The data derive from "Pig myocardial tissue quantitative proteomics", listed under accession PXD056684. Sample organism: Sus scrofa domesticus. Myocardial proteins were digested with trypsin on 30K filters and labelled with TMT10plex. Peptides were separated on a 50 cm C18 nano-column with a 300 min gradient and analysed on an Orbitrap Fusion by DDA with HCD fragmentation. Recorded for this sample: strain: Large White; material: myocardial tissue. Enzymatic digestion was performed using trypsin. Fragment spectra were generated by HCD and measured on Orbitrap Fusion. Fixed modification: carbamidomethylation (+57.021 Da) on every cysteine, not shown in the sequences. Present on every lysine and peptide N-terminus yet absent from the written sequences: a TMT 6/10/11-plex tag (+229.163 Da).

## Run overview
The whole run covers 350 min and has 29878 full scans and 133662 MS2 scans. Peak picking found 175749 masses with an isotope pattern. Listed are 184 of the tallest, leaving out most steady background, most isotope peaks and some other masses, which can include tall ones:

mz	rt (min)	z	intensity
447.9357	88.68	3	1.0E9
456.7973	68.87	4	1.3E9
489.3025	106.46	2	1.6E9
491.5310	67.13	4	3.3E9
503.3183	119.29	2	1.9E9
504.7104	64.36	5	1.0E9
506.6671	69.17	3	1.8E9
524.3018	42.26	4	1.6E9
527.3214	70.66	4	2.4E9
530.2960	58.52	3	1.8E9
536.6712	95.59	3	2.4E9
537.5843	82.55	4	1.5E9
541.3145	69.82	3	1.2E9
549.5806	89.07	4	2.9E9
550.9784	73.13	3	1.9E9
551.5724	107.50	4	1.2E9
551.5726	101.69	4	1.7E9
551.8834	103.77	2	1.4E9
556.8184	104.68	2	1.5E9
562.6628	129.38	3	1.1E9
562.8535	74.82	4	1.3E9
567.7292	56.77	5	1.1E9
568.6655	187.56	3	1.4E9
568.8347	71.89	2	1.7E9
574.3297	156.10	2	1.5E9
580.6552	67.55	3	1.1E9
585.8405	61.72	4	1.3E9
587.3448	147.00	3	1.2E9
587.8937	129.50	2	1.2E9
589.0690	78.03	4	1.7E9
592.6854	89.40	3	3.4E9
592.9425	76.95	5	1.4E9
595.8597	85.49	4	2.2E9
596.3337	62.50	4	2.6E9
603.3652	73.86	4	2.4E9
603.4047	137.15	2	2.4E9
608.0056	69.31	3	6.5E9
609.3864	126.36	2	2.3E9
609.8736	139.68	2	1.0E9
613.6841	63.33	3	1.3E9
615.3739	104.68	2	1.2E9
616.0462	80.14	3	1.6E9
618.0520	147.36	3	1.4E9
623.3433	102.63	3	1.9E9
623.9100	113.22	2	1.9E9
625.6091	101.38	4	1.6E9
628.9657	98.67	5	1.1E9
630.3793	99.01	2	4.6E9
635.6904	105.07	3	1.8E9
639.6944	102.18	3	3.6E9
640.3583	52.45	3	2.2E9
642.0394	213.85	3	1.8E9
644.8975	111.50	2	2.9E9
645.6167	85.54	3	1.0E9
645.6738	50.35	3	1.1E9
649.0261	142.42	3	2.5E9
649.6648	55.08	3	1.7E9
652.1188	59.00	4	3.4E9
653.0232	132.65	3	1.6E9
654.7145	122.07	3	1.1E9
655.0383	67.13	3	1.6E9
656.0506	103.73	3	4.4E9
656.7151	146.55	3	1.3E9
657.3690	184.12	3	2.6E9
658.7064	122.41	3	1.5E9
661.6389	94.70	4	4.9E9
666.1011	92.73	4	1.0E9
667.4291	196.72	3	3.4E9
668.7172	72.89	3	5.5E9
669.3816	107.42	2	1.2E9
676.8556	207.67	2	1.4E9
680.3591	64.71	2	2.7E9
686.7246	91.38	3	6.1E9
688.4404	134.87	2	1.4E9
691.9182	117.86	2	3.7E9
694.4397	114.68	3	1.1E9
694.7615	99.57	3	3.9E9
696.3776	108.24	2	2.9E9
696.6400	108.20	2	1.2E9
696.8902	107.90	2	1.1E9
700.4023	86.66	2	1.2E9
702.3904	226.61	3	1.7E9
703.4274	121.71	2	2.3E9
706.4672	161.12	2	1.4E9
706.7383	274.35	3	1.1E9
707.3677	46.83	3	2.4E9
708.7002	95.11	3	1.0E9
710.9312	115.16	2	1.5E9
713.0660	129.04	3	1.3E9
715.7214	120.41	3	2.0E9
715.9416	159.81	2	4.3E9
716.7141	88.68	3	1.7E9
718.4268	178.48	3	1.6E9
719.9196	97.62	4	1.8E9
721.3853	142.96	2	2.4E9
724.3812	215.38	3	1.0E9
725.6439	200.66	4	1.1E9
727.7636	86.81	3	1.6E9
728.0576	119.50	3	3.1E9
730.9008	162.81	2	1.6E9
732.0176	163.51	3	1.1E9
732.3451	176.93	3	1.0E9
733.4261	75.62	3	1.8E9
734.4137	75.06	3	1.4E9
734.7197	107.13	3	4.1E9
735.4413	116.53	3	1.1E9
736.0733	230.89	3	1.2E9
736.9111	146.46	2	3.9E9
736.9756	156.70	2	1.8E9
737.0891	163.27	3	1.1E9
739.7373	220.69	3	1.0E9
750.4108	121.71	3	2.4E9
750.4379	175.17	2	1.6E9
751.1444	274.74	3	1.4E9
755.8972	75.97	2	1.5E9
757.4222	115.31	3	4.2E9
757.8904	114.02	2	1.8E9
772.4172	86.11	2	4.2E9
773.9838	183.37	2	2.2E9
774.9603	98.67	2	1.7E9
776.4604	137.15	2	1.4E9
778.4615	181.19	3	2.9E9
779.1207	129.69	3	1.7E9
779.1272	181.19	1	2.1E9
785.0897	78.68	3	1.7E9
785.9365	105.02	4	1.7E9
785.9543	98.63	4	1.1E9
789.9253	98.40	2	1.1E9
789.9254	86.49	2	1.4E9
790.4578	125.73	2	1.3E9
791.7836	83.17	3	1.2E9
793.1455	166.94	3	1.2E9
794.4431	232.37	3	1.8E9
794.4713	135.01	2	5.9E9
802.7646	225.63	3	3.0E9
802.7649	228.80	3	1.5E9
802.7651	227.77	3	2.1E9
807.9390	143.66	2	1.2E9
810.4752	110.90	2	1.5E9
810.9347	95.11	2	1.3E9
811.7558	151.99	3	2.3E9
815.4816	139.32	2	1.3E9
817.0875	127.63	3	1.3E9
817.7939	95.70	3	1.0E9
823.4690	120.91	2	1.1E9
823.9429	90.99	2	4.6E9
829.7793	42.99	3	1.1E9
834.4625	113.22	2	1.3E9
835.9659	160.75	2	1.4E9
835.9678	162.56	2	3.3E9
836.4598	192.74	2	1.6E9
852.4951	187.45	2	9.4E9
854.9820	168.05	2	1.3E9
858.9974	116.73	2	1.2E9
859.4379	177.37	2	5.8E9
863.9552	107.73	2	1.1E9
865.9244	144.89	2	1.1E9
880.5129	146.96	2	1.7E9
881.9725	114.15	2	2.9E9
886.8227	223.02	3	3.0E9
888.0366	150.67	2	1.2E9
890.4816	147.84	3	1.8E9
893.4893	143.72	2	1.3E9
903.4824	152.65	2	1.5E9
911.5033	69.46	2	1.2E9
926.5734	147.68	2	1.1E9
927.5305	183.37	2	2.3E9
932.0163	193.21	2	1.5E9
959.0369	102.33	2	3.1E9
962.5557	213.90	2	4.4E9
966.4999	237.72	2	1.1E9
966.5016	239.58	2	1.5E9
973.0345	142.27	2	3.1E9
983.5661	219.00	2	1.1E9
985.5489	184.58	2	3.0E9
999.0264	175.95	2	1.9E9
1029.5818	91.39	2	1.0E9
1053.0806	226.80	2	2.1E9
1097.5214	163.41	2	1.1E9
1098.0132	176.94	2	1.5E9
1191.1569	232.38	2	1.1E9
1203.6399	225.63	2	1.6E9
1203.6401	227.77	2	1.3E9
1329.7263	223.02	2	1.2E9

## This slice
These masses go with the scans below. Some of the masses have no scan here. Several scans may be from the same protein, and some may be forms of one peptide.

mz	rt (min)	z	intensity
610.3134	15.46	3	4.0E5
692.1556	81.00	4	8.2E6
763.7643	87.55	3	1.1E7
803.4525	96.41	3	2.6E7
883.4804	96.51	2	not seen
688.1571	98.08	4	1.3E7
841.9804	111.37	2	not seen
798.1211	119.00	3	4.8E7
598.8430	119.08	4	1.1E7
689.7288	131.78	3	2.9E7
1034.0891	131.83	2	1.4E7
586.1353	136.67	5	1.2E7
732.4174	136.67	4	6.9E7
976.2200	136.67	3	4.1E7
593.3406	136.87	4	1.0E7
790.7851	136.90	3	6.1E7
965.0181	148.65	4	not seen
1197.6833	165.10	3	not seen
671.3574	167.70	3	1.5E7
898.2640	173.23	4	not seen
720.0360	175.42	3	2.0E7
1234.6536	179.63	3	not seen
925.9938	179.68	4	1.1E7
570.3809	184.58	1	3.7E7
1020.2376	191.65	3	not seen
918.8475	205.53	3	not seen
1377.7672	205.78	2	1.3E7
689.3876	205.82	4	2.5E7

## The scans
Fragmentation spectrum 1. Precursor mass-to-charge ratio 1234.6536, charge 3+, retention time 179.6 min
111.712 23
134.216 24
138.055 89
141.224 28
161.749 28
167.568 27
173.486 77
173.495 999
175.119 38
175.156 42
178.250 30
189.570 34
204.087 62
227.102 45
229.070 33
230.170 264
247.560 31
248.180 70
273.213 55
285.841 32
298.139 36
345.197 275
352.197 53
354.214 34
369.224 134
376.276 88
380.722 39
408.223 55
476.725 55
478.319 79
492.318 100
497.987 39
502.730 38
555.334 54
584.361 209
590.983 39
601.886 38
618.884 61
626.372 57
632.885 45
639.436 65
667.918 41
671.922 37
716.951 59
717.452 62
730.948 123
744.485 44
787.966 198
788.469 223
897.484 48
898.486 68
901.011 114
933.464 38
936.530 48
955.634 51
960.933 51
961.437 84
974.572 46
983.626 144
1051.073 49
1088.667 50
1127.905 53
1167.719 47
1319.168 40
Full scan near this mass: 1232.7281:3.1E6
ID: DPIAKPSPPVNPEAIDTTSNSVDLTWQPPR selected as M+1
Conf.: 0.60
Alternatives: DPIAKPSPPVNPEAIDTTSN[Deamidated]SVDLTWQPPR [0.15]; DPIAKPSPPVNPEAIDTTSNSVDLTWQ[Deamidated]PPR [0.10]
Protein: Titin (A0A8D1CN76)
Fragment ions (first sequence): y1 175.119, intact tag 230.170, int(PEA) 298.139, b1 345.197, y3-NH3 352.197, y3 369.224, int(PPVN) 408.223, b5 2+ 492.318, b3 555.334, b7 2+ 584.361, b4 626.372, b8 2+ 632.885, int(PIAK) 639.436, b10 2+ 730.948, b11 2+ 787.966, b11 2+ isotope 788.469, y7 897.484, y7 isotope 898.486, b13 2+ 901.011, b14 2+ 936.530, a5 955.634, b5 983.626, b7 1167.719

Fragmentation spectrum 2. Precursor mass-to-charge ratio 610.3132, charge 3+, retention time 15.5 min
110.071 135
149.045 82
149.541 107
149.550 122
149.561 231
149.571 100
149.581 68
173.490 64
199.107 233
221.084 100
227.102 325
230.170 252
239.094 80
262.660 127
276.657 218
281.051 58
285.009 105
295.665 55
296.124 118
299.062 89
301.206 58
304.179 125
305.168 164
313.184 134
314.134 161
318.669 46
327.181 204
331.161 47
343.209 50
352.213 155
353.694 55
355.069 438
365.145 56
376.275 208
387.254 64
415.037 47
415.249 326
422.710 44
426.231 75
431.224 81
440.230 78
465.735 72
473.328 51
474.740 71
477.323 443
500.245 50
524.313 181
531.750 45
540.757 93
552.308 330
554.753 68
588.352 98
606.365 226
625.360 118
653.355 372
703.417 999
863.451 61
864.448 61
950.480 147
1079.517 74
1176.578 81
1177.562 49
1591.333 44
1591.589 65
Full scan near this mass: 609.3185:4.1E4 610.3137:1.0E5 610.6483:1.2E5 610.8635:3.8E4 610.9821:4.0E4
ID: ANHTPESCPETK
Conf.: 0.99
Protein: Titin (A0A8D1CN76)
Fragment ions: imm H 110.071, int(TP) 199.107, int(PE) 227.102, intact tag 230.170, b3 2+ 276.657, int(PES-H2O) 296.124, b1 301.206, int(PES) 314.134, b4-NH3 2+ 318.669, b4 2+ 327.181, y4-H2O 2+ 343.209, y4 2+ 352.213, y1 376.275, a2 387.254, b2 415.249, b6-H2O 2+ 431.224, b6 2+ 440.230, b7-H2O 2+ 474.740, y2 477.323, a3 524.313, y7-NH3 2+ 531.750, b3 552.308, b8-H2O 2+ 554.753, y3-H2O 588.352, y3 606.365, a4 625.360, b4 653.355, y4 703.417, y5 863.451, y5 isotope 864.448, y6 950.480, y7 1079.517, y8 1176.578

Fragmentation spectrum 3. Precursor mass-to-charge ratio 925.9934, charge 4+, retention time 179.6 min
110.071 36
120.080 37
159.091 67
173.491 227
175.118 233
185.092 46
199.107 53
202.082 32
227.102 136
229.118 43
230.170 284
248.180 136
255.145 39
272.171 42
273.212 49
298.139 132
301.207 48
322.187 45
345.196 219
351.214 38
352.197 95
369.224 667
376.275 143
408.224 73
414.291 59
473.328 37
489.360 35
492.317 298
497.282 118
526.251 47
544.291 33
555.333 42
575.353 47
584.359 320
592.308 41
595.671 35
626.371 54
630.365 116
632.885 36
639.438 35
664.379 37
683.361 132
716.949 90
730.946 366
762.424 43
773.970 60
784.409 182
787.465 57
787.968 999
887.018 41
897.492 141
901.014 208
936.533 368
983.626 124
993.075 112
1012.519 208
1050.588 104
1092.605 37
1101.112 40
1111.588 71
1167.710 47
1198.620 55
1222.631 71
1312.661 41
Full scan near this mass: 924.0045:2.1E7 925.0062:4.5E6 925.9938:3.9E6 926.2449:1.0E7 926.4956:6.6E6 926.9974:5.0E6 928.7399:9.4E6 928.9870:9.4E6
ID: DPIAKPSPPVNPEAIDTTSNSVDLTWQPPR
Conf.: 0.99
Protein: Titin (A0A8D1CN76)
Fragment ions: imm W 159.091, y1 175.118, int(PS) 185.092, int(PE-CO) 199.107, int(SN) 202.082, int(PE) 227.102, int(ID) 229.118, intact tag 230.170, y2-NH3 255.145, y2 272.171, int(PEA) 298.139, b1 345.196, y3-H2O 351.214, y3-NH3 352.197, y3 369.224, int(PPVN) 408.224, b5 2+ 492.317, y4 497.282, int(PEAID) 526.251, b3 555.333, b7-H2O 2+ 575.353, b7 2+ 584.359, int(PSPPVN) 592.308, b4 626.371, b8 2+ 632.885, int(PIAK) 639.438, y5 683.361, b10 2+ 730.946, y6 784.409, b11 2+ 787.968, y7 897.492, b13 2+ 901.014, b14 2+ 936.533, b5 983.626, b15 2+ 993.075, y8 1012.519, b16 2+ 1050.588, b17-NH3 2+ 1092.605, b17 2+ 1101.112, y9 1111.588, b7 1167.710, y10 1198.620, y11 1312.661

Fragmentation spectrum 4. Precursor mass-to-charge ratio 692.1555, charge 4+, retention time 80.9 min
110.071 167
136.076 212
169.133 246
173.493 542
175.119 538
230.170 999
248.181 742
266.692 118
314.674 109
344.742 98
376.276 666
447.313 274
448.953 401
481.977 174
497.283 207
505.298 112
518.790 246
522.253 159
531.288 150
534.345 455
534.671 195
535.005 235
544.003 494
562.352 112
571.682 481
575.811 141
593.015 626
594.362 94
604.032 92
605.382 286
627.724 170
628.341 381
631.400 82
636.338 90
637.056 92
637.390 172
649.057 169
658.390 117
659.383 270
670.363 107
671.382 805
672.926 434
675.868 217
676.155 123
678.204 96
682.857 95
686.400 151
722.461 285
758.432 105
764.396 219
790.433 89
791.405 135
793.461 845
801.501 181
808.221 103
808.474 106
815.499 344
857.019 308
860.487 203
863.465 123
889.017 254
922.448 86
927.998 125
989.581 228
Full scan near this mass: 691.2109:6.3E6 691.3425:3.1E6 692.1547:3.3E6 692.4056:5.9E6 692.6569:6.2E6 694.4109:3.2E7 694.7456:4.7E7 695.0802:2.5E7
ID: KEVGKDVWM[Oxidation]PVTSASAK
Conf.: 0.99
Protein: Titin (A0A8D1CN76)
Fragment ions: intact tag 230.170, y1 376.276, y2 447.313, b6 3+ 448.953, b7 3+ 481.977, y3 534.345, b8 3+ 544.003, b9 3+ 593.015, y4 605.382, b11 3+ 658.390, b6 2+ 672.926, precursor-CH4SO 4+ 676.155, b7 2+ 722.461, y6 793.461, b8 2+ 815.499, b9 2+ 889.017, y8 989.581

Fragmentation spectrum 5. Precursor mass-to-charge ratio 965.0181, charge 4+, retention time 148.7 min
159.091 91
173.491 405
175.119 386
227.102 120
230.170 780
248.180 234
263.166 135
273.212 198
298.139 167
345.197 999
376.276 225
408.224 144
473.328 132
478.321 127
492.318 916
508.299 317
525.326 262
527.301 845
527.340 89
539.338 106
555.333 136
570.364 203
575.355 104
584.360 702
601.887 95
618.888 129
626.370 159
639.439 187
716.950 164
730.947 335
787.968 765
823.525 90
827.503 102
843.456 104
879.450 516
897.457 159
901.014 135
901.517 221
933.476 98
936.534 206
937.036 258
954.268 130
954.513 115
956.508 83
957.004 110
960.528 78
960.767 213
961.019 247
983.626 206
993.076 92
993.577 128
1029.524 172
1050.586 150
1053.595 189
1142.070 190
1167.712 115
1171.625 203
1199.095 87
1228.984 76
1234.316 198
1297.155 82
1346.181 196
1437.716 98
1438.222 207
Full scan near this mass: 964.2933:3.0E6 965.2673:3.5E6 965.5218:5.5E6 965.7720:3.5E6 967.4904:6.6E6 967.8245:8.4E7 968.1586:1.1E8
Against scan 3, the neutral mass is about 156.10 Da heavier. Recurring here: scan 3's b7 2+, b10 2+, b11 2+, b13 2+, b14 2+, b15 2+, b16 2+ and y1. Shifted by that mass: scan 3's y3 to 525.326 (y4 here), y7 to 1053.595 (y8 here).
ID: DPIAKPSPPVNPEAIDTTSNSVDLTWQPPRR
Conf.: 0.99
Protein: Titin (A0A8D1CN76)
Fragment ions: imm W 159.091, y1 175.119, int(PE) 227.102, intact tag 230.170, y4 2+ 263.166, int(PEA) 298.139, b1 345.197, int(PPVN) 408.224, b5 2+ 492.318, y4-NH3 508.299, y4 525.326, y8 2+ 527.301, a3 527.340, b3 555.333, b7-H2O 2+ 575.355, b7 2+ 584.360, b4 626.370, int(PIAK) 639.439, b10 2+ 730.947, b11 2+ 787.968, int(PIAKPS) 823.525, y15 2+ 879.450, y24 3+ 897.457, b13 2+ 901.014, b13 2+ isotope 901.517, b14 2+ 936.534, b14 2+ isotope 937.036, precursor-NH3 4+ 960.767, precursor-NH3 4+ isotope 961.019, b5 983.626, b15 2+ 993.076, b15 2+ isotope 993.577, b16 2+ 1050.586, y8 1053.595, y20 2+ 1142.070, b7 1167.712, y30 3+ 1171.625, y21 2+ 1199.095, y23 2+ 1297.155, y26 2+ 1437.716, y26 2+ isotope 1438.222

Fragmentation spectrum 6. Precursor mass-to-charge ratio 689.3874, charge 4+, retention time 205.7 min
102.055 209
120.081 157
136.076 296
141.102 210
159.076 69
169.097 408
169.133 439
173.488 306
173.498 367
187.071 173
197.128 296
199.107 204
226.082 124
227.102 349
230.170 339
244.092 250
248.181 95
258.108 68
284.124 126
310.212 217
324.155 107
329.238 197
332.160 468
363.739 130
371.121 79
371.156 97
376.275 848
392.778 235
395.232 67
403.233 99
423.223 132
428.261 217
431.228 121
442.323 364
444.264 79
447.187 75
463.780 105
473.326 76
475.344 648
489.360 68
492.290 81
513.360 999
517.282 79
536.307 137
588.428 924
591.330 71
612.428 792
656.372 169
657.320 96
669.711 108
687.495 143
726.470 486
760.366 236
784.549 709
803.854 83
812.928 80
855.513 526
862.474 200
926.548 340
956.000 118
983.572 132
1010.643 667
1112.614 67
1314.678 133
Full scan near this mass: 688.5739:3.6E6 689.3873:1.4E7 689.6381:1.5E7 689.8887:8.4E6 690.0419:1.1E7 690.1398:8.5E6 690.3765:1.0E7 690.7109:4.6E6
ID: VLAVNEAGESDPAYVPEPVLVK
Conf.: 0.99
Protein: Titin (A0A8D1CN76)
Fragment ions: imm E 102.055, imm Y 136.076, int(PA-CO) 141.102, int(GE-CO) 159.076, int(PA) 169.097, int(VP-CO) 169.133, int(GE) 187.071, int(VP) 197.128, int(PE-CO) 199.107, int(NE-H2O) 226.082, int(PE) 227.102, intact tag 230.170, int(NE) 244.092, int(EAG) 258.108, int(DPA) 284.124, int(PVL) 310.212, int(PEP) 324.155, b1 329.238, int(PAY) 332.160, int(SDPA) 371.156, y1 376.275, y5 2+ 392.778, int(VPEP) 423.223, int(PAYV) 431.228, b2 442.323, int(DPAY) 447.187, y2 475.344, b3 513.360, int(PEPVL) 536.307, y3 588.428, b4 612.428, int(PAYVPE) 657.320, y4 687.495, b5 726.470, y5 784.549, b6 855.513, b7 926.548, b8 983.572, y7 1010.643, b9 1112.614, b11 1314.678

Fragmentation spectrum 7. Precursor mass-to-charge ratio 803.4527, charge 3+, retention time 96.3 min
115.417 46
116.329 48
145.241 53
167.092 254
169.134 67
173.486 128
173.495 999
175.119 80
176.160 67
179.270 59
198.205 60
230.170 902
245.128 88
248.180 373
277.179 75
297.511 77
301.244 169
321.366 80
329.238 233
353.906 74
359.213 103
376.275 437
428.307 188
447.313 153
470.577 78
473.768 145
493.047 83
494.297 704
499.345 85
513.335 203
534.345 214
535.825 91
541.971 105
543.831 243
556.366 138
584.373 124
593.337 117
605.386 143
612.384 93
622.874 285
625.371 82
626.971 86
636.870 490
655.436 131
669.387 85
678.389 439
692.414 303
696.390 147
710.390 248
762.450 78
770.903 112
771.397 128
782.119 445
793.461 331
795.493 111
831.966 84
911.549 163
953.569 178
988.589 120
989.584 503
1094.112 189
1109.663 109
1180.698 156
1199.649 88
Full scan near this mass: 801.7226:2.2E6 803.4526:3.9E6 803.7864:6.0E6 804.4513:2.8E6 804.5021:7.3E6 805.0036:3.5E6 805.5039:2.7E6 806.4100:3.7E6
Against scan 4, this peptide measures about 357.26 Da lighter. Recurring here: that scan's y1, y2, y3, y4, y6 and y8. Moved by the same mass, divided by the ion's charge: that scan's b6 2+ to 494.297 (b5 2+ here), b7 2+ to 543.831 (b6 2+ here), b8 2+ to 636.870 (b7 2+ here), b9 2+ to 710.390 (b8 2+ here).
ID: EVGKDVWM[Oxidation]PVTSASAK
Conf.: 0.99
Protein: Titin (A0A8D1CN76)
Fragment ions: intact tag 230.170, b1 359.213, y1 376.275, y2 447.313, b5 2+ 494.297, y3 534.345, b6 2+ 543.831, y4 605.386, b7 2+ 636.870, y5 692.414, b8 2+ 710.390, precursor-CH4SO 3+ 782.119, y6 793.461, y8 989.584

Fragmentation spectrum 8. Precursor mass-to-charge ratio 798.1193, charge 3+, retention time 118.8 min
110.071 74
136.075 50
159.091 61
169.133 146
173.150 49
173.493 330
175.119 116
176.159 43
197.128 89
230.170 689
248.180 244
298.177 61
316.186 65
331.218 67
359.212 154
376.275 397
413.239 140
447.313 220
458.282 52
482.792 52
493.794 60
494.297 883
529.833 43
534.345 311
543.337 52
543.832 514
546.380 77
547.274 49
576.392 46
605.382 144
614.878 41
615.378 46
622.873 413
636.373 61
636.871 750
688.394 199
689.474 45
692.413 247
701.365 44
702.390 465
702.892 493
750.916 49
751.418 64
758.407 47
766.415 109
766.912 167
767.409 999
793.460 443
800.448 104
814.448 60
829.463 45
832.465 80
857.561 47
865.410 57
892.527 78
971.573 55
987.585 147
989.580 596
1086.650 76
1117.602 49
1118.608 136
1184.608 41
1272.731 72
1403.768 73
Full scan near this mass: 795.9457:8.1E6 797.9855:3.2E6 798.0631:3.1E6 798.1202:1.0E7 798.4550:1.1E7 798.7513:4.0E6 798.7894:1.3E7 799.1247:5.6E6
Relative to scan 7, this peptide measures about 16.00 Da lighter. The peaks in common include that scan's b7 2+, y1, y2, y3, y4, y5, y6 and y8. Shifted by that mass, divided by the ion's charge: that scan's b8 2+ to 702.390.
ID: EVGKDVWMPVTSASAK
Conf.: 0.99
Protein: Titin (A0A8D1CN76)
Fragment ions: imm W 159.091, int(PV-CO) 169.133, int(PV) 197.128, intact tag 230.170, int(PVT) 298.177, a1 331.218, b1 359.212, y1 376.275, y2 447.313, b2 458.282, b5 2+ 494.297, y3 534.345, b6 2+ 543.832, y4 605.382, b7 2+ 636.871, y5 692.413, b8 2+ 702.390, b8 2+ isotope 702.892, b9 2+ 750.916, b9 2+ isotope 751.418, y6 793.460, b10 2+ 800.448, y7 892.527, y8-H2O 971.573, b5 987.585, y8 989.580, b6 1086.650, b7 1272.731, b8 1403.768

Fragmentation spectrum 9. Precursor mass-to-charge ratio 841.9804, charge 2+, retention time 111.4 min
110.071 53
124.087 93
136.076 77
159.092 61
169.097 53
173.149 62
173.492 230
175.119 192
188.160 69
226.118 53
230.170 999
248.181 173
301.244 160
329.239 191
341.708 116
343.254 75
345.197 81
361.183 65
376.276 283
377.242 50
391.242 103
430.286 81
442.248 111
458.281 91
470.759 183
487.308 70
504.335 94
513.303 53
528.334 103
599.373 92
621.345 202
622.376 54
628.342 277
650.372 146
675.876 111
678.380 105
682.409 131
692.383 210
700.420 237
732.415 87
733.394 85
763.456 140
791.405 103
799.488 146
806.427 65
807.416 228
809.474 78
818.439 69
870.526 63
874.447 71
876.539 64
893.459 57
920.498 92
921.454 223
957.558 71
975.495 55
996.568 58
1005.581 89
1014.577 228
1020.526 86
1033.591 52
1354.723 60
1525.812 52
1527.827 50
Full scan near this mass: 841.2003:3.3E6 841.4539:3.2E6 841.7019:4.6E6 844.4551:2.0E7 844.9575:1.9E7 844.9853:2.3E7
ID: no peptide assigned

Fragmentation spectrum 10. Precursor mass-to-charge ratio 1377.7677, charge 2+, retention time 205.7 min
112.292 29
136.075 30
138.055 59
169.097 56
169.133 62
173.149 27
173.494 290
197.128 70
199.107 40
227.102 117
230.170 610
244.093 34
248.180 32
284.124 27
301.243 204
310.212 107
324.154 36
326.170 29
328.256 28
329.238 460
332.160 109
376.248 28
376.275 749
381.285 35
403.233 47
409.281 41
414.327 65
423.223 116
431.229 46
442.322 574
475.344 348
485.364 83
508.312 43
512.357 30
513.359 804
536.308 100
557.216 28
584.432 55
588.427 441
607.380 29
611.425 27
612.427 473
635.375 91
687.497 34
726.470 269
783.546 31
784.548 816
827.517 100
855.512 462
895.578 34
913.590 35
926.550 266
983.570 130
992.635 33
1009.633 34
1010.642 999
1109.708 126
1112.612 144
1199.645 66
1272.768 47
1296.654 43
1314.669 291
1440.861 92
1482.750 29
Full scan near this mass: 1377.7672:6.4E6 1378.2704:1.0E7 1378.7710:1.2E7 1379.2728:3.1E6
Same neutral mass as scan 6, in a different charge state and at about the same time. Recurring here: scan 6's b9, b11, y1, y2, y3, y4, y5 and y7.
ID: VLAVNEAGESDPAYVPEPVLVK
Conf.: 0.99
Protein: Titin (A0A8D1CN76)
Fragment ions: imm Y 136.075, int(PA) 169.097, int(VP-CO) 169.133, int(VP) 197.128, int(PE-CO) 199.107, int(PE) 227.102, intact tag 230.170, int(NE) 244.093, int(DPA) 284.124, a1 301.243, int(PVL) 310.212, int(PEP) 324.154, int(VPE) 326.170, b1 329.238, int(PAY) 332.160, y1 376.275, int(PVLV) 409.281, a2 414.327, int(VPEP) 423.223, int(PAYV) 431.229, b2 442.322, y2 475.344, a3 485.364, b3 513.359, int(PEPVL) 536.308, a4 584.432, y3 588.427, b4 612.427, int(PEPVLV) 635.375, y4 687.497, b5 726.470, y5 784.548, a6 827.517, b6 855.512, y6-H2O 895.578, y6 913.590, b7 926.550, b8 983.570, y7-H2O 992.635, y7 1010.642, y8 1109.708, b9 1112.612, b10 1199.645, y9 1272.768, b11-H2O 1296.654, b11 1314.669, y11 1440.861, b13 1482.750

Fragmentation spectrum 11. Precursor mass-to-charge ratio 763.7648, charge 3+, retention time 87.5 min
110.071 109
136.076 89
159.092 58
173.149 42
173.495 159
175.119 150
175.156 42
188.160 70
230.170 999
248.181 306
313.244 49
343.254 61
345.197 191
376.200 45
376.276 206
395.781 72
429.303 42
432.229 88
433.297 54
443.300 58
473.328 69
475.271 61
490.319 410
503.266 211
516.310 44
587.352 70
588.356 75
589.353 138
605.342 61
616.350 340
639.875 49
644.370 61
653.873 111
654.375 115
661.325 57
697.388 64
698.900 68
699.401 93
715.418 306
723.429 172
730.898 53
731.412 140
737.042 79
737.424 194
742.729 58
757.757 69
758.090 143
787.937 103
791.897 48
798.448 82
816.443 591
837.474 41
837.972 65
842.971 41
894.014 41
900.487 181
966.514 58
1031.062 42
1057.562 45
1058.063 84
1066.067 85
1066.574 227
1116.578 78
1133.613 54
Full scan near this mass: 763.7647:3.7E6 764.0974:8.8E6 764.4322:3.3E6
ID: DSALVTWNKPNDGGK
Conf.: 0.99
Protein: Titin (A0A8D1CN76)
Fragment ions: imm W 159.092, intact tag 230.170, b1 345.197, y1 376.276, b2 432.229, y2 433.297, a3 475.271, y3 490.319, b3 503.266, y7 2+ 587.352, a4 588.356, y4 605.342, b4 616.350, y8 2+ 644.370, b5 715.418, b9 2+ 737.424, precursor-H2O 3+ 757.757, precursor-NH3 3+ 758.090, y10 2+ 787.937, b6-H2O 798.448, y6 816.443, y11 2+ 837.474, y11 2+ isotope 837.972, b11 2+ 842.971, y12 2+ 894.014, b12 2+ 900.487, b8 1116.578

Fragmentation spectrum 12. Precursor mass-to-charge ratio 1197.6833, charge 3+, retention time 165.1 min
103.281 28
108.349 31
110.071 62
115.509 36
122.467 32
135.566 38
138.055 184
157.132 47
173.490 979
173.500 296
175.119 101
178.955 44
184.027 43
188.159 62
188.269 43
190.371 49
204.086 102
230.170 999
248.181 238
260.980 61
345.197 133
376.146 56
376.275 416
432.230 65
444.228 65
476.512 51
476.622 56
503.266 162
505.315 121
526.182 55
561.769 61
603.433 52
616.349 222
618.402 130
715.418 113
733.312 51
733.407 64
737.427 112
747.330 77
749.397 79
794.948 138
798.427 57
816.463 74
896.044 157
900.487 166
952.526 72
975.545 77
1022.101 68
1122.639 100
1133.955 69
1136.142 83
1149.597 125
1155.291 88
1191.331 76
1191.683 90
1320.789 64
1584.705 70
ID: DSALVTWNKPNDGGKPITNYILEK selected as M+1
Conf.: 0.99
Protein: Titin (A0A8D1CN76)
Fragment ions: intact tag 230.170, b1 345.197, y1 376.275, b2 432.230, b3 503.266, y2 505.315, b4 616.349, y3 618.402, b5 715.418, b9 2+ 737.427, int(PNDGGK) 798.427, b6 816.463, y12 2+ 896.044, b12 2+ 900.487, b15 2+ 1136.142, precursor-NH3 3+ 1191.683

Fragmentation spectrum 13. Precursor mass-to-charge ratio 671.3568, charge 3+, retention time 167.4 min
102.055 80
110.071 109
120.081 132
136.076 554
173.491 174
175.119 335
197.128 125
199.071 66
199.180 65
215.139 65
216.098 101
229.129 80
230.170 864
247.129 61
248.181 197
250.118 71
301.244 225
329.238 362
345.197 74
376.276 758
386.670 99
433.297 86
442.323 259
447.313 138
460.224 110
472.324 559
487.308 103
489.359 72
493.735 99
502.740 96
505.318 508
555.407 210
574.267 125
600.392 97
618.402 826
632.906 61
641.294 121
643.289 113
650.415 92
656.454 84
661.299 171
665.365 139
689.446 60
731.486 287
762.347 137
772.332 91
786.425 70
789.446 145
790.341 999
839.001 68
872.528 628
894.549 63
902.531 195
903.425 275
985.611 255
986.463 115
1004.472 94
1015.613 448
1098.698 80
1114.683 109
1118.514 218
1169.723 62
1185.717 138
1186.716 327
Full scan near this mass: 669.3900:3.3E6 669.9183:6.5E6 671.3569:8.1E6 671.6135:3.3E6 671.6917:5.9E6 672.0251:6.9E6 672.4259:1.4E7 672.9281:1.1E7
ID: DDGGSEITNYILEK
Conf.: 0.50
Alternatives: DDGGSEITNYIIEK [0.50]
Protein: Titin (A0A8D1CN76)
Fragment ions (first sequence): imm E 102.055, imm Y 136.076, int(IT-H2O) 197.128, int(IT) 215.139, int(TN) 216.098, intact tag 230.170, b1 345.197, y1 376.276, b2 460.224, y2-H2O 487.308, y2 505.318, b4 574.267, y3-H2O 600.392, y3 618.402, b5-H2O 643.289, b5 661.299, y4 731.486, a6 762.347, b6-H2O 772.332, b6 790.341, y5 894.549, b7 903.425, b8-H2O 986.463, b8 1004.472, b9 1118.514

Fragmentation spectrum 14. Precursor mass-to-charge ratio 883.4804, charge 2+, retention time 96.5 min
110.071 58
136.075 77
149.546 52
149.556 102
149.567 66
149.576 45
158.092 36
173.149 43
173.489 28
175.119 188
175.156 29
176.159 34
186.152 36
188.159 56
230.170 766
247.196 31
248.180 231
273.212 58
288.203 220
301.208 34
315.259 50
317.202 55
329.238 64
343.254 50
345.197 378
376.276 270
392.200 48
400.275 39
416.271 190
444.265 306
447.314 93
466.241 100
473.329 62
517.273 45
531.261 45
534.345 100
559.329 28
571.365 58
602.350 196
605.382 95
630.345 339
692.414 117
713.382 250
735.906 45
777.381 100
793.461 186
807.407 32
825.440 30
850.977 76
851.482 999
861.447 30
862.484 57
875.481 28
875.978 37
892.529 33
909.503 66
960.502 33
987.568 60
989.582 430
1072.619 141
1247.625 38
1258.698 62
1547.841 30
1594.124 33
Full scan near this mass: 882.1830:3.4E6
Relative to scan 7, the neutral mass is about 642.39 Da lighter. The peaks in common include that scan's y1, y2, y3, y4, y5, y6 and y8.
ID: DVWM[Oxidation]PVTSASAK
Conf.: 0.99
Protein: Titin (A0A8D1CN76)
Fragment ions: intact tag 230.170, a1 317.202, b1 345.197, y1 376.276, a2 416.271, b2 444.265, y2 447.314, y3 534.345, a3 602.350, y4 605.382, b3 630.345, y5 692.414, b4-CH4SO 713.382, b4 777.381, y6 793.461, precursor-CH4SO 2+ 851.482, y7 892.529, b6-CH4SO 909.503, y8 989.582, y9-CH4SO 1072.619, y10-CH4SO 1258.698

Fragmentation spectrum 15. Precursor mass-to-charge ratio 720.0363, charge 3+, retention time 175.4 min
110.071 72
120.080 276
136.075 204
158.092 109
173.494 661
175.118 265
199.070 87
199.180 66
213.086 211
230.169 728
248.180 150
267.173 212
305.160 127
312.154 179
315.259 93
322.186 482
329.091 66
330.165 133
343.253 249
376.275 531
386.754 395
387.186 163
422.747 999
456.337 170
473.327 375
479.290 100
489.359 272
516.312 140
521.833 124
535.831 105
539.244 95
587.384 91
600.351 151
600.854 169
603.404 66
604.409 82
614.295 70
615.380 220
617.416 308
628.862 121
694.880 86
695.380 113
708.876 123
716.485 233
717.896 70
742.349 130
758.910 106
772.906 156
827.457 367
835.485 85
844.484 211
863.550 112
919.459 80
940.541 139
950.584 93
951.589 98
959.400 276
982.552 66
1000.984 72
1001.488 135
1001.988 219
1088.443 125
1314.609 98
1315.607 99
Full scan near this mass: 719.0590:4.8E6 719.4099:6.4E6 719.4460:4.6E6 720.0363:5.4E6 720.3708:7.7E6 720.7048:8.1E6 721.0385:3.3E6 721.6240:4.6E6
ID: FRVPDLLEGCQYEFR
Conf.: 0.99
Protein: Titin (A0A8D1CN76)
Fragment ions: imm F 120.080, imm Y 136.075, y1-NH3 158.092, y1 175.118, int(PD) 213.086, intact tag 230.169, b2 2+ 267.173, y2-NH3 305.160, int(VPD) 312.154, y2 322.186, b5 2+ 422.747, b6 2+ 479.290, b2-NH3 516.312, b7 2+ 535.831, b8 2+ 600.351, b8 2+ isotope 600.854, a3 604.409, y4 614.295, b3-NH3 615.380, b9 2+ 628.862, b10 2+ 708.876, y5 742.349, b11 2+ 772.906, b5-NH3 827.457, b5 844.484, b6-NH3 940.541, y7 959.400, y8 1088.443, y10 1314.609, y10 isotope 1315.607

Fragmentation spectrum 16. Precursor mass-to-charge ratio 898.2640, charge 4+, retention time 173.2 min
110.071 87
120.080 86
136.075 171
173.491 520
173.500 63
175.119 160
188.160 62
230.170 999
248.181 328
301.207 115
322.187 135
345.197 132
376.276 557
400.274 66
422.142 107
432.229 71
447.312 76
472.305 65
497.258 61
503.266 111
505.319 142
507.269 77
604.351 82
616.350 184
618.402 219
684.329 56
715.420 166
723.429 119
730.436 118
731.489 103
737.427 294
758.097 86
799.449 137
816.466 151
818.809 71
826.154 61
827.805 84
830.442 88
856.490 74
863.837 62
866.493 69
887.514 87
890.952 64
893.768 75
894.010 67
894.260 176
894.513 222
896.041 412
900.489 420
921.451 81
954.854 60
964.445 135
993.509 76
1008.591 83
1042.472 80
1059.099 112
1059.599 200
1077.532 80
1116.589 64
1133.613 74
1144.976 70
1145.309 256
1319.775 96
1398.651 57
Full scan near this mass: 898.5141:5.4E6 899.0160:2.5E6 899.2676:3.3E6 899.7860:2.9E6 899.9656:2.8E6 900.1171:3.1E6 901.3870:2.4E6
Compared with scan 11, the neutral mass is about 1300.75 Da heavier. Recurring here: that scan's b2, b3, b4, b5, b8, b9 2+, b12 2+ and y1.
ID: DSALVTWNKPNDGGKPITNYILEK
Conf.: 0.99
Protein: Titin (A0A8D1CN76)
Fragment ions: imm Y 136.075, intact tag 230.170, b1 345.197, y1 376.276, b2 432.229, int(NK) 472.305, b3 503.266, y2 505.319, b4 616.350, y3 618.402, b5 715.420, y4 731.489, b9 2+ 737.427, b6 816.466, b17 3+ 827.805, precursor-H2O 4+ 893.768, precursor-NH3 4+ 894.010, precursor-NH3 4+ isotope 894.260, precursor-NH3 4+ 2nd isotope 894.513, y12 2+ 896.041, b12 2+ 900.489, y6 1008.591, y15 2+ 1059.099, y15 2+ isotope 1059.599, b8 1116.589, y9 1319.775

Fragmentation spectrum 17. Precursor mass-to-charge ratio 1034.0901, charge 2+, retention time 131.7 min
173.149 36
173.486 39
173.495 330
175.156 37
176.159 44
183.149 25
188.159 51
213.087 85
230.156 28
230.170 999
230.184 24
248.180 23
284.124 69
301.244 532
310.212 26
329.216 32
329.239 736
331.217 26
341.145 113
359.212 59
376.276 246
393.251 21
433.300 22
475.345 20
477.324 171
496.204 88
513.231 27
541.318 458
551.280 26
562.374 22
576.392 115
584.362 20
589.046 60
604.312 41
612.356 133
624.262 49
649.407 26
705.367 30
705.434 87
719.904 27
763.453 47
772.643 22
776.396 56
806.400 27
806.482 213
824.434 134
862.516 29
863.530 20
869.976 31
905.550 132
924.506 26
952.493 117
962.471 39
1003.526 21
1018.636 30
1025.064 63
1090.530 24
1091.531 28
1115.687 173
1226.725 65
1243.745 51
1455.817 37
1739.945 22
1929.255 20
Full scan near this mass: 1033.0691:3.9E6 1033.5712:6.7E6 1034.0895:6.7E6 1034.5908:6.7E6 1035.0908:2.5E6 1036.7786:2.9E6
ID: VPDAPDQPIVTEVTK
Conf.: 0.99
Protein: Titin (A0A8D1CN76)
Fragment ions: int(PD) 213.087, intact tag 230.170, int(PDA) 284.124, a1 301.244, int(PIV) 310.212, b1 329.239, int(PDQ) 341.145, y1 376.276, y2 477.324, int(PDAPD) 496.204, b3 541.318, int(PDQPI) 551.280, y3 576.392, a4 584.362, b4 612.356, int(PDAPDQ) 624.262, y4 705.434, y11-NH3 2+ 719.904, y5 806.482, b6 824.434, y14 2+ 869.976, y6 905.550, b7 952.493, y7 1018.636, y8 1115.687, y9-NH3 1226.725, y9 1243.745, y11 1455.817
Likely also present: ESGTTAWQLVNSSVK/2 at m/z 1033.07, with y2 475.345, y3 562.374, b4 604.312, y4 649.407, y5 763.453, b6 776.396, y6 862.516, b8 1090.530

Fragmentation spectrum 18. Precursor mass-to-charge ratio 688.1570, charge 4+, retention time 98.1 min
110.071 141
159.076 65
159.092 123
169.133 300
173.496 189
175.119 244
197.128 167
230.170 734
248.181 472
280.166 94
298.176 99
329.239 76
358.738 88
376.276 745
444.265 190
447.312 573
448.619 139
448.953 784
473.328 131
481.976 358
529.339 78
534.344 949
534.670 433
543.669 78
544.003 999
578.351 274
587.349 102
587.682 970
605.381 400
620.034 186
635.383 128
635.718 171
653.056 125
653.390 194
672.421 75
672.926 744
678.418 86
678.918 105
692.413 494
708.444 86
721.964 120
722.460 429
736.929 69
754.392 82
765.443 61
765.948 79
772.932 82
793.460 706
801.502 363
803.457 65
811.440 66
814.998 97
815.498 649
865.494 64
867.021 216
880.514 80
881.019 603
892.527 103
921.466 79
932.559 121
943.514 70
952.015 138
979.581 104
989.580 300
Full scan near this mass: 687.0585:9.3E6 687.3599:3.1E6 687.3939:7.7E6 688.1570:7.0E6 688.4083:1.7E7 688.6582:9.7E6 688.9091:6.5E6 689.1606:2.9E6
Relative to scan 4, the neutral mass is about 15.99 Da lighter. The peaks in common include that scan's b8 2+, b8 3+, y1, y2, y3, y4, y6 and y8. Shifted by that mass, divided by the ion's charge: scan 4's b9 2+ to 881.019, b9 3+ to 587.682, b11 3+ to 653.056.
ID: KEVGKDVWMPVTSASAK
Conf.: 0.99
Protein: Titin (A0A8D1CN76)
Fragment ions: int(SA) 159.076, imm W 159.092, int(PV-CO) 169.133, int(PV) 197.128, intact tag 230.170, int(PVT-H2O) 280.166, int(PVT) 298.176, b2 2+ 358.738, y1 376.276, y2 447.312, b6 3+ 448.953, b7 3+ 481.976, y3 534.344, b8 3+ 544.003, b9 3+ 587.682, y4 605.381, b10 3+ 620.034, b11 3+ 653.056, b11 3+ isotope 653.390, b6 2+ 672.926, y5 692.413, b7 2+ 722.460, y6 793.460, b8 2+ 815.498, b9 2+ 881.019, y7 892.527, y8 989.580

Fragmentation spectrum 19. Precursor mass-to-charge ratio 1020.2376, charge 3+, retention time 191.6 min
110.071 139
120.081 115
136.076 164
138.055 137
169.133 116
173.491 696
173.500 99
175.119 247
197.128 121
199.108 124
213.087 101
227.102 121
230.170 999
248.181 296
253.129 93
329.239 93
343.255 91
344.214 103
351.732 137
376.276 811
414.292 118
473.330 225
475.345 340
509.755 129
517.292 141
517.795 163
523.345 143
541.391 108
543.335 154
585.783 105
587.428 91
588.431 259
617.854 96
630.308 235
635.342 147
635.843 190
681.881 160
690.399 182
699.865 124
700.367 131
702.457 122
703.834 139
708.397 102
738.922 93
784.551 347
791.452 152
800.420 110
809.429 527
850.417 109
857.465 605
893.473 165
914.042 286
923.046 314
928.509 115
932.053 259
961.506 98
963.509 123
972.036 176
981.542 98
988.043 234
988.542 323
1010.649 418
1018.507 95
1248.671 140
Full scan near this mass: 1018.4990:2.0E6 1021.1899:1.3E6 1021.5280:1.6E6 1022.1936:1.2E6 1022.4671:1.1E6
ID: FRVLAVNEAGESDPAYVPEPVLVK selected as M+1
Conf.: 0.90
Protein: Titin (A0A8D1CN76)
Fragment ions: imm F 120.081, imm Y 136.076, intact tag 230.170, y1 376.276, y2 475.345, y3 588.431, b11 2+ 708.397, y5 784.551, b13-H2O 2+ 800.420, b13 2+ 809.429, b15 2+ 893.473, y7 1010.649

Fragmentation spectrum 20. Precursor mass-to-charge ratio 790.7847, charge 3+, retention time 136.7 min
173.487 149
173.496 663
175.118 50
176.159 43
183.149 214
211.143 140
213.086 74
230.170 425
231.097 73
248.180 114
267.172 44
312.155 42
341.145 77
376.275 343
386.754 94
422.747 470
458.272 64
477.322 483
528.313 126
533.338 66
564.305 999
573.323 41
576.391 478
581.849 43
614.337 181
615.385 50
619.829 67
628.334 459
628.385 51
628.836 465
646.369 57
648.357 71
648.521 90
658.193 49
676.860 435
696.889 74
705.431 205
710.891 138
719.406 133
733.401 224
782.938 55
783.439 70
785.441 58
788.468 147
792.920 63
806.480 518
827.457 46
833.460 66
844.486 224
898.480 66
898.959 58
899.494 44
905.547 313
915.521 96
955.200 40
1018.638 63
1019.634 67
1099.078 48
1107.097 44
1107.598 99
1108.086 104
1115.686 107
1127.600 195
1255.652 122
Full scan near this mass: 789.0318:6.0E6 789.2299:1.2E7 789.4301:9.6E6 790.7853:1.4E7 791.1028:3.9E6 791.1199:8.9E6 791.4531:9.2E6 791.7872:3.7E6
Relative to scan 17, the neutral mass is about 303.17 Da heavier. The peaks in common include scan 17's y1, y2, y3, y4, y5, y6, y7 and y8. Shifted by that mass: scan 17's b3 to 844.486 (b5 here), b4 to 915.521 (b6 here), b6 to 1127.600 (b8 here), b7 to 1255.652 (b9 here).
ID: FRVPDAPDQPIVTEVTK
Conf.: 0.99
Protein: Titin (A0A8D1CN76)
Fragment ions: int(PI-CO) 183.149, int(PI) 211.143, int(PD) 213.086, intact tag 230.170, int(TE) 231.097, b2 2+ 267.172, int(VPD) 312.155, int(PDQ) 341.145, y1 376.275, b5 2+ 422.747, y2 477.322, b2 533.338, b8 2+ 564.305, y3 576.391, b3-NH3 615.385, b9 2+ 628.334, b9 2+ isotope 628.836, b10 2+ 676.860, y4 705.431, y11-H2O 2+ 719.406, b11 2+ 733.401, b12 2+ 782.938, b12 2+ isotope 783.439, y5-H2O 788.468, y5 806.480, b5-NH3 827.457, b13 2+ 833.460, b5 844.486, y6 905.547, b6 915.521, y7 1018.638, y7 isotope 1019.634, y8 1115.686, b8 1127.600, b9 1255.652

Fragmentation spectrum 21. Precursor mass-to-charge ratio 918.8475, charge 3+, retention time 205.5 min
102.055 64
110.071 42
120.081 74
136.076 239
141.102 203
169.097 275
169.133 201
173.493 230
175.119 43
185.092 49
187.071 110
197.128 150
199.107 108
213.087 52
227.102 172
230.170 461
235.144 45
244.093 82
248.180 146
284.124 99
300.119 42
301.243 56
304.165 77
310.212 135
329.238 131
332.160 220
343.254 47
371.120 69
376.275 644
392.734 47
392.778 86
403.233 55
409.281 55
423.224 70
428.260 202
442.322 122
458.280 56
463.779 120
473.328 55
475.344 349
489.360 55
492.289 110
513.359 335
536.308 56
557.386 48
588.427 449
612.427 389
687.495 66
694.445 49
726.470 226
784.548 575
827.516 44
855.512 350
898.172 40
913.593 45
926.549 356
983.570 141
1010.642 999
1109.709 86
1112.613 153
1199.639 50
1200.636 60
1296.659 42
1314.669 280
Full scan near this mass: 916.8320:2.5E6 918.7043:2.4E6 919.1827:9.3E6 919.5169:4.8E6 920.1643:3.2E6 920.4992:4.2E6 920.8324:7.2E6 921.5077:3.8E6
The same neutral mass as scan 6, at another charge and at about the same time. Recurring here: that scan's b11, y1, y2, y3, y4, y5, y5 2+ and y7.
ID: VLAVNEAGESDPAYVPEPVLVK
Conf.: 0.99
Protein: Titin (A0A8D1CN76)
Fragment ions: imm E 102.055, imm Y 136.076, int(PA-CO) 141.102, int(PA) 169.097, int(VP-CO) 169.133, int(DP-CO) 185.092, int(GE) 187.071, int(VP) 197.128, int(PE-CO) 199.107, int(DP) 213.087, int(PE) 227.102, intact tag 230.170, int(NE) 244.093, int(DPA) 284.124, int(SDP) 300.119, a1 301.243, int(PVL) 310.212, b1 329.238, int(PAY) 332.160, y1 376.275, y5 2+ 392.778, int(PVLV) 409.281, int(VPEP) 423.224, b2 442.322, y2 475.344, b3 513.359, int(PEPVL) 536.308, y3 588.427, b4 612.427, y4 687.495, b5 726.470, y5 784.548, a6 827.516, b6 855.512, y6 913.593, b7 926.549, b8 983.570, y7 1010.642, y8 1109.709, b9 1112.613, b10 1199.639, b10 isotope 1200.636, b11-H2O 1296.659, b11 1314.669

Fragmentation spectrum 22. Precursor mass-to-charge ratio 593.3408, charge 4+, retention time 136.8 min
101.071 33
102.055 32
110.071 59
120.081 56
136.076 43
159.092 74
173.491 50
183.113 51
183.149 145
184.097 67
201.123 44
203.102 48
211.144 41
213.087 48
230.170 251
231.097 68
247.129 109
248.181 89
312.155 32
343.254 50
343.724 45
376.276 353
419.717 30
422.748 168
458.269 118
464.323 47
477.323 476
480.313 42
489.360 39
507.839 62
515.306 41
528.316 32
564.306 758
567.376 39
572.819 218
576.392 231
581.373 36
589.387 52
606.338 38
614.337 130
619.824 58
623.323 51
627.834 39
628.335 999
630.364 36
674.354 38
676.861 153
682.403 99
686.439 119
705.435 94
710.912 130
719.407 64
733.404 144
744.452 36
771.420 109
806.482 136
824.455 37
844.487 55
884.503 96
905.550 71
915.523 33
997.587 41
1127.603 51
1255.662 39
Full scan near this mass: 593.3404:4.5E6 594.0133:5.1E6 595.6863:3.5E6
The same neutral mass as scan 20, in a different charge state and at about the same time. Recurring here: scan 20's b10 2+, b11 2+, y1, y2, y3, y4, y5 and y6.
ID: FRVPDAPDQPIVTEVTK
Conf.: 0.99
Protein: Titin (A0A8D1CN76)
Fragment ions: imm Q 101.071, imm E 102.055, imm F 120.081, int(VT-H2O) 183.113, int(PI-CO) 183.149, int(VT) 201.123, int(TE-CO) 203.102, int(PI) 211.144, int(PD) 213.087, intact tag 230.170, int(TE) 231.097, int(VPD) 312.155, y1 376.276, b5 2+ 422.748, b6 2+ 458.269, y2 477.323, b8 2+ 564.306, y3 576.392, b9-NH3 2+ 619.824, b9 2+ 628.335, b10 2+ 676.861, y4 705.435, y11-H2O 2+ 719.407, b11 2+ 733.404, y5 806.482, b13-H2O 2+ 824.455, b5 844.487, y6 905.550, b6 915.523, b8 1127.603, b9 1255.662

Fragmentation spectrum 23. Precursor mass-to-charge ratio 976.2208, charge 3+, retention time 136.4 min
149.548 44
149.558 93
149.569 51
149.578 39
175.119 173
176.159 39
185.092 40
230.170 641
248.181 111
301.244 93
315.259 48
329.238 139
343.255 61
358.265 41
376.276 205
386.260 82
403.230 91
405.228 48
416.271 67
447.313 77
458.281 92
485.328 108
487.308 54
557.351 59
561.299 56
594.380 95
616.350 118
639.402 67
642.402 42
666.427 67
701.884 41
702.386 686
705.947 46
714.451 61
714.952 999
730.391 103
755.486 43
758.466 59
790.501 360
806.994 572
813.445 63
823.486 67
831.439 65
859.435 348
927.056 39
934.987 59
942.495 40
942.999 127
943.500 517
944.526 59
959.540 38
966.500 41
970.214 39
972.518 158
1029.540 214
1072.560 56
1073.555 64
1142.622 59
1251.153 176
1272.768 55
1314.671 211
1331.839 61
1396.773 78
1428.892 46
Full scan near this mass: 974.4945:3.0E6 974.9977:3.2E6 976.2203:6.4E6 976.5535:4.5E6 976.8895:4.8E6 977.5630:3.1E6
ID: VSAENEIGIGDPSPPSKPVFAK
Conf.: 0.99
Protein: Titin (A0A8D1CN76)
Fragment ions: int(PS) 185.092, intact tag 230.170, a1 301.244, b1 329.238, y1-H2O 358.265, y1 376.276, b2 416.271, y2 447.313, b3 487.308, y3 594.380, b4 616.350, int(PPSK) 639.402, y8 2+ 666.427, y9-H2O 2+ 705.947, y9 2+ 714.952, b5 730.391, y10 2+ 758.466, y5 790.501, y11 2+ 806.994, int(PSPPSK) 823.486, a6 831.439, b6 859.435, a7 944.526, precursor-H2O 3+ 970.214, b7 972.518, b8 1029.540, b9 1142.622, b11 1314.671, y8 1331.839, y9 1428.892

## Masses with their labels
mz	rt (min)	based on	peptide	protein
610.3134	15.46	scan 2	ANHTPESCPETK	Titin (A0A8D1CN76)
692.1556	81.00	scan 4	KEVGKDVWM[Oxidation]PVTSASAK	Titin (A0A8D1CN76)
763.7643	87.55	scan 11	DSALVTWNKPNDGGK	Titin (A0A8D1CN76)
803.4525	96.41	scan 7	EVGKDVWM[Oxidation]PVTSASAK	Titin (A0A8D1CN76)
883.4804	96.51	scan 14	DVWM[Oxidation]PVTSASAK	Titin (A0A8D1CN76)
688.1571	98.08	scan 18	KEVGKDVWMPVTSASAK	Titin (A0A8D1CN76)
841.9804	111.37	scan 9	unknown	-
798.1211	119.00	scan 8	EVGKDVWMPVTSASAK	Titin (A0A8D1CN76)
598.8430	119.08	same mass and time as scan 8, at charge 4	EVGKDVWMPVTSASAK	Titin (A0A8D1CN76)
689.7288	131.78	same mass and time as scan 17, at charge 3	VPDAPDQPIVTEVTK	Titin (A0A8D1CN76)
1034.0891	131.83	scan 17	VPDAPDQPIVTEVTK	Titin (A0A8D1CN76)
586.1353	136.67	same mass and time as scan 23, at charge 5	VSAENEIGIGDPSPPSKPVFAK	Titin (A0A8D1CN76)
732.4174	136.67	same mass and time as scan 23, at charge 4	VSAENEIGIGDPSPPSKPVFAK	Titin (A0A8D1CN76)
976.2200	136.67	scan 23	VSAENEIGIGDPSPPSKPVFAK	Titin (A0A8D1CN76)
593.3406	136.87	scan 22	FRVPDAPDQPIVTEVTK	Titin (A0A8D1CN76)
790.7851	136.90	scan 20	FRVPDAPDQPIVTEVTK	Titin (A0A8D1CN76)
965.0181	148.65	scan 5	DPIAKPSPPVNPEAIDTTSNSVDLTWQPPRR	Titin (A0A8D1CN76)
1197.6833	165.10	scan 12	DSALVTWNKPNDGGKPITNYILEK selected as M+1	Titin (A0A8D1CN76)
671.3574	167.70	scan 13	DDGGSEITNYILEK (I or L uncertain)	Titin (A0A8D1CN76)
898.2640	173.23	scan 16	DSALVTWNKPNDGGKPITNYILEK	Titin (A0A8D1CN76)
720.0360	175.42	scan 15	FRVPDLLEGCQYEFR	Titin (A0A8D1CN76)
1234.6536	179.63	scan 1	DPIAKPSPPVNPEAIDTTSNSVDLTWQPPR selected as M+1 (uncertain)	Titin (A0A8D1CN76)
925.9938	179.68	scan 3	DPIAKPSPPVNPEAIDTTSNSVDLTWQPPR	Titin (A0A8D1CN76)
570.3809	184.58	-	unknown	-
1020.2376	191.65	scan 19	FRVLAVNEAGESDPAYVPEPVLVK selected as M+1	Titin (A0A8D1CN76)
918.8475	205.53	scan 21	VLAVNEAGESDPAYVPEPVLVK	Titin (A0A8D1CN76)
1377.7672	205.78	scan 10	VLAVNEAGESDPAYVPEPVLVK	Titin (A0A8D1CN76)
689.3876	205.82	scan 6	VLAVNEAGESDPAYVPEPVLVK	Titin (A0A8D1CN76)

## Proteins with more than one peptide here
- Scans 1, 2, 3, 4, 5, 6, 7, 8, 10, 11, 12, 13, 14, 15, 16, 17, 18, 19, 20, 21, 22 and 23: 15 peptides of Titin (A0A8D1CN76). These scans cover residues 10535-10565, 10606-10646, 10668-10735, 10759-10770 and 10784-10807 of its 27023 residues.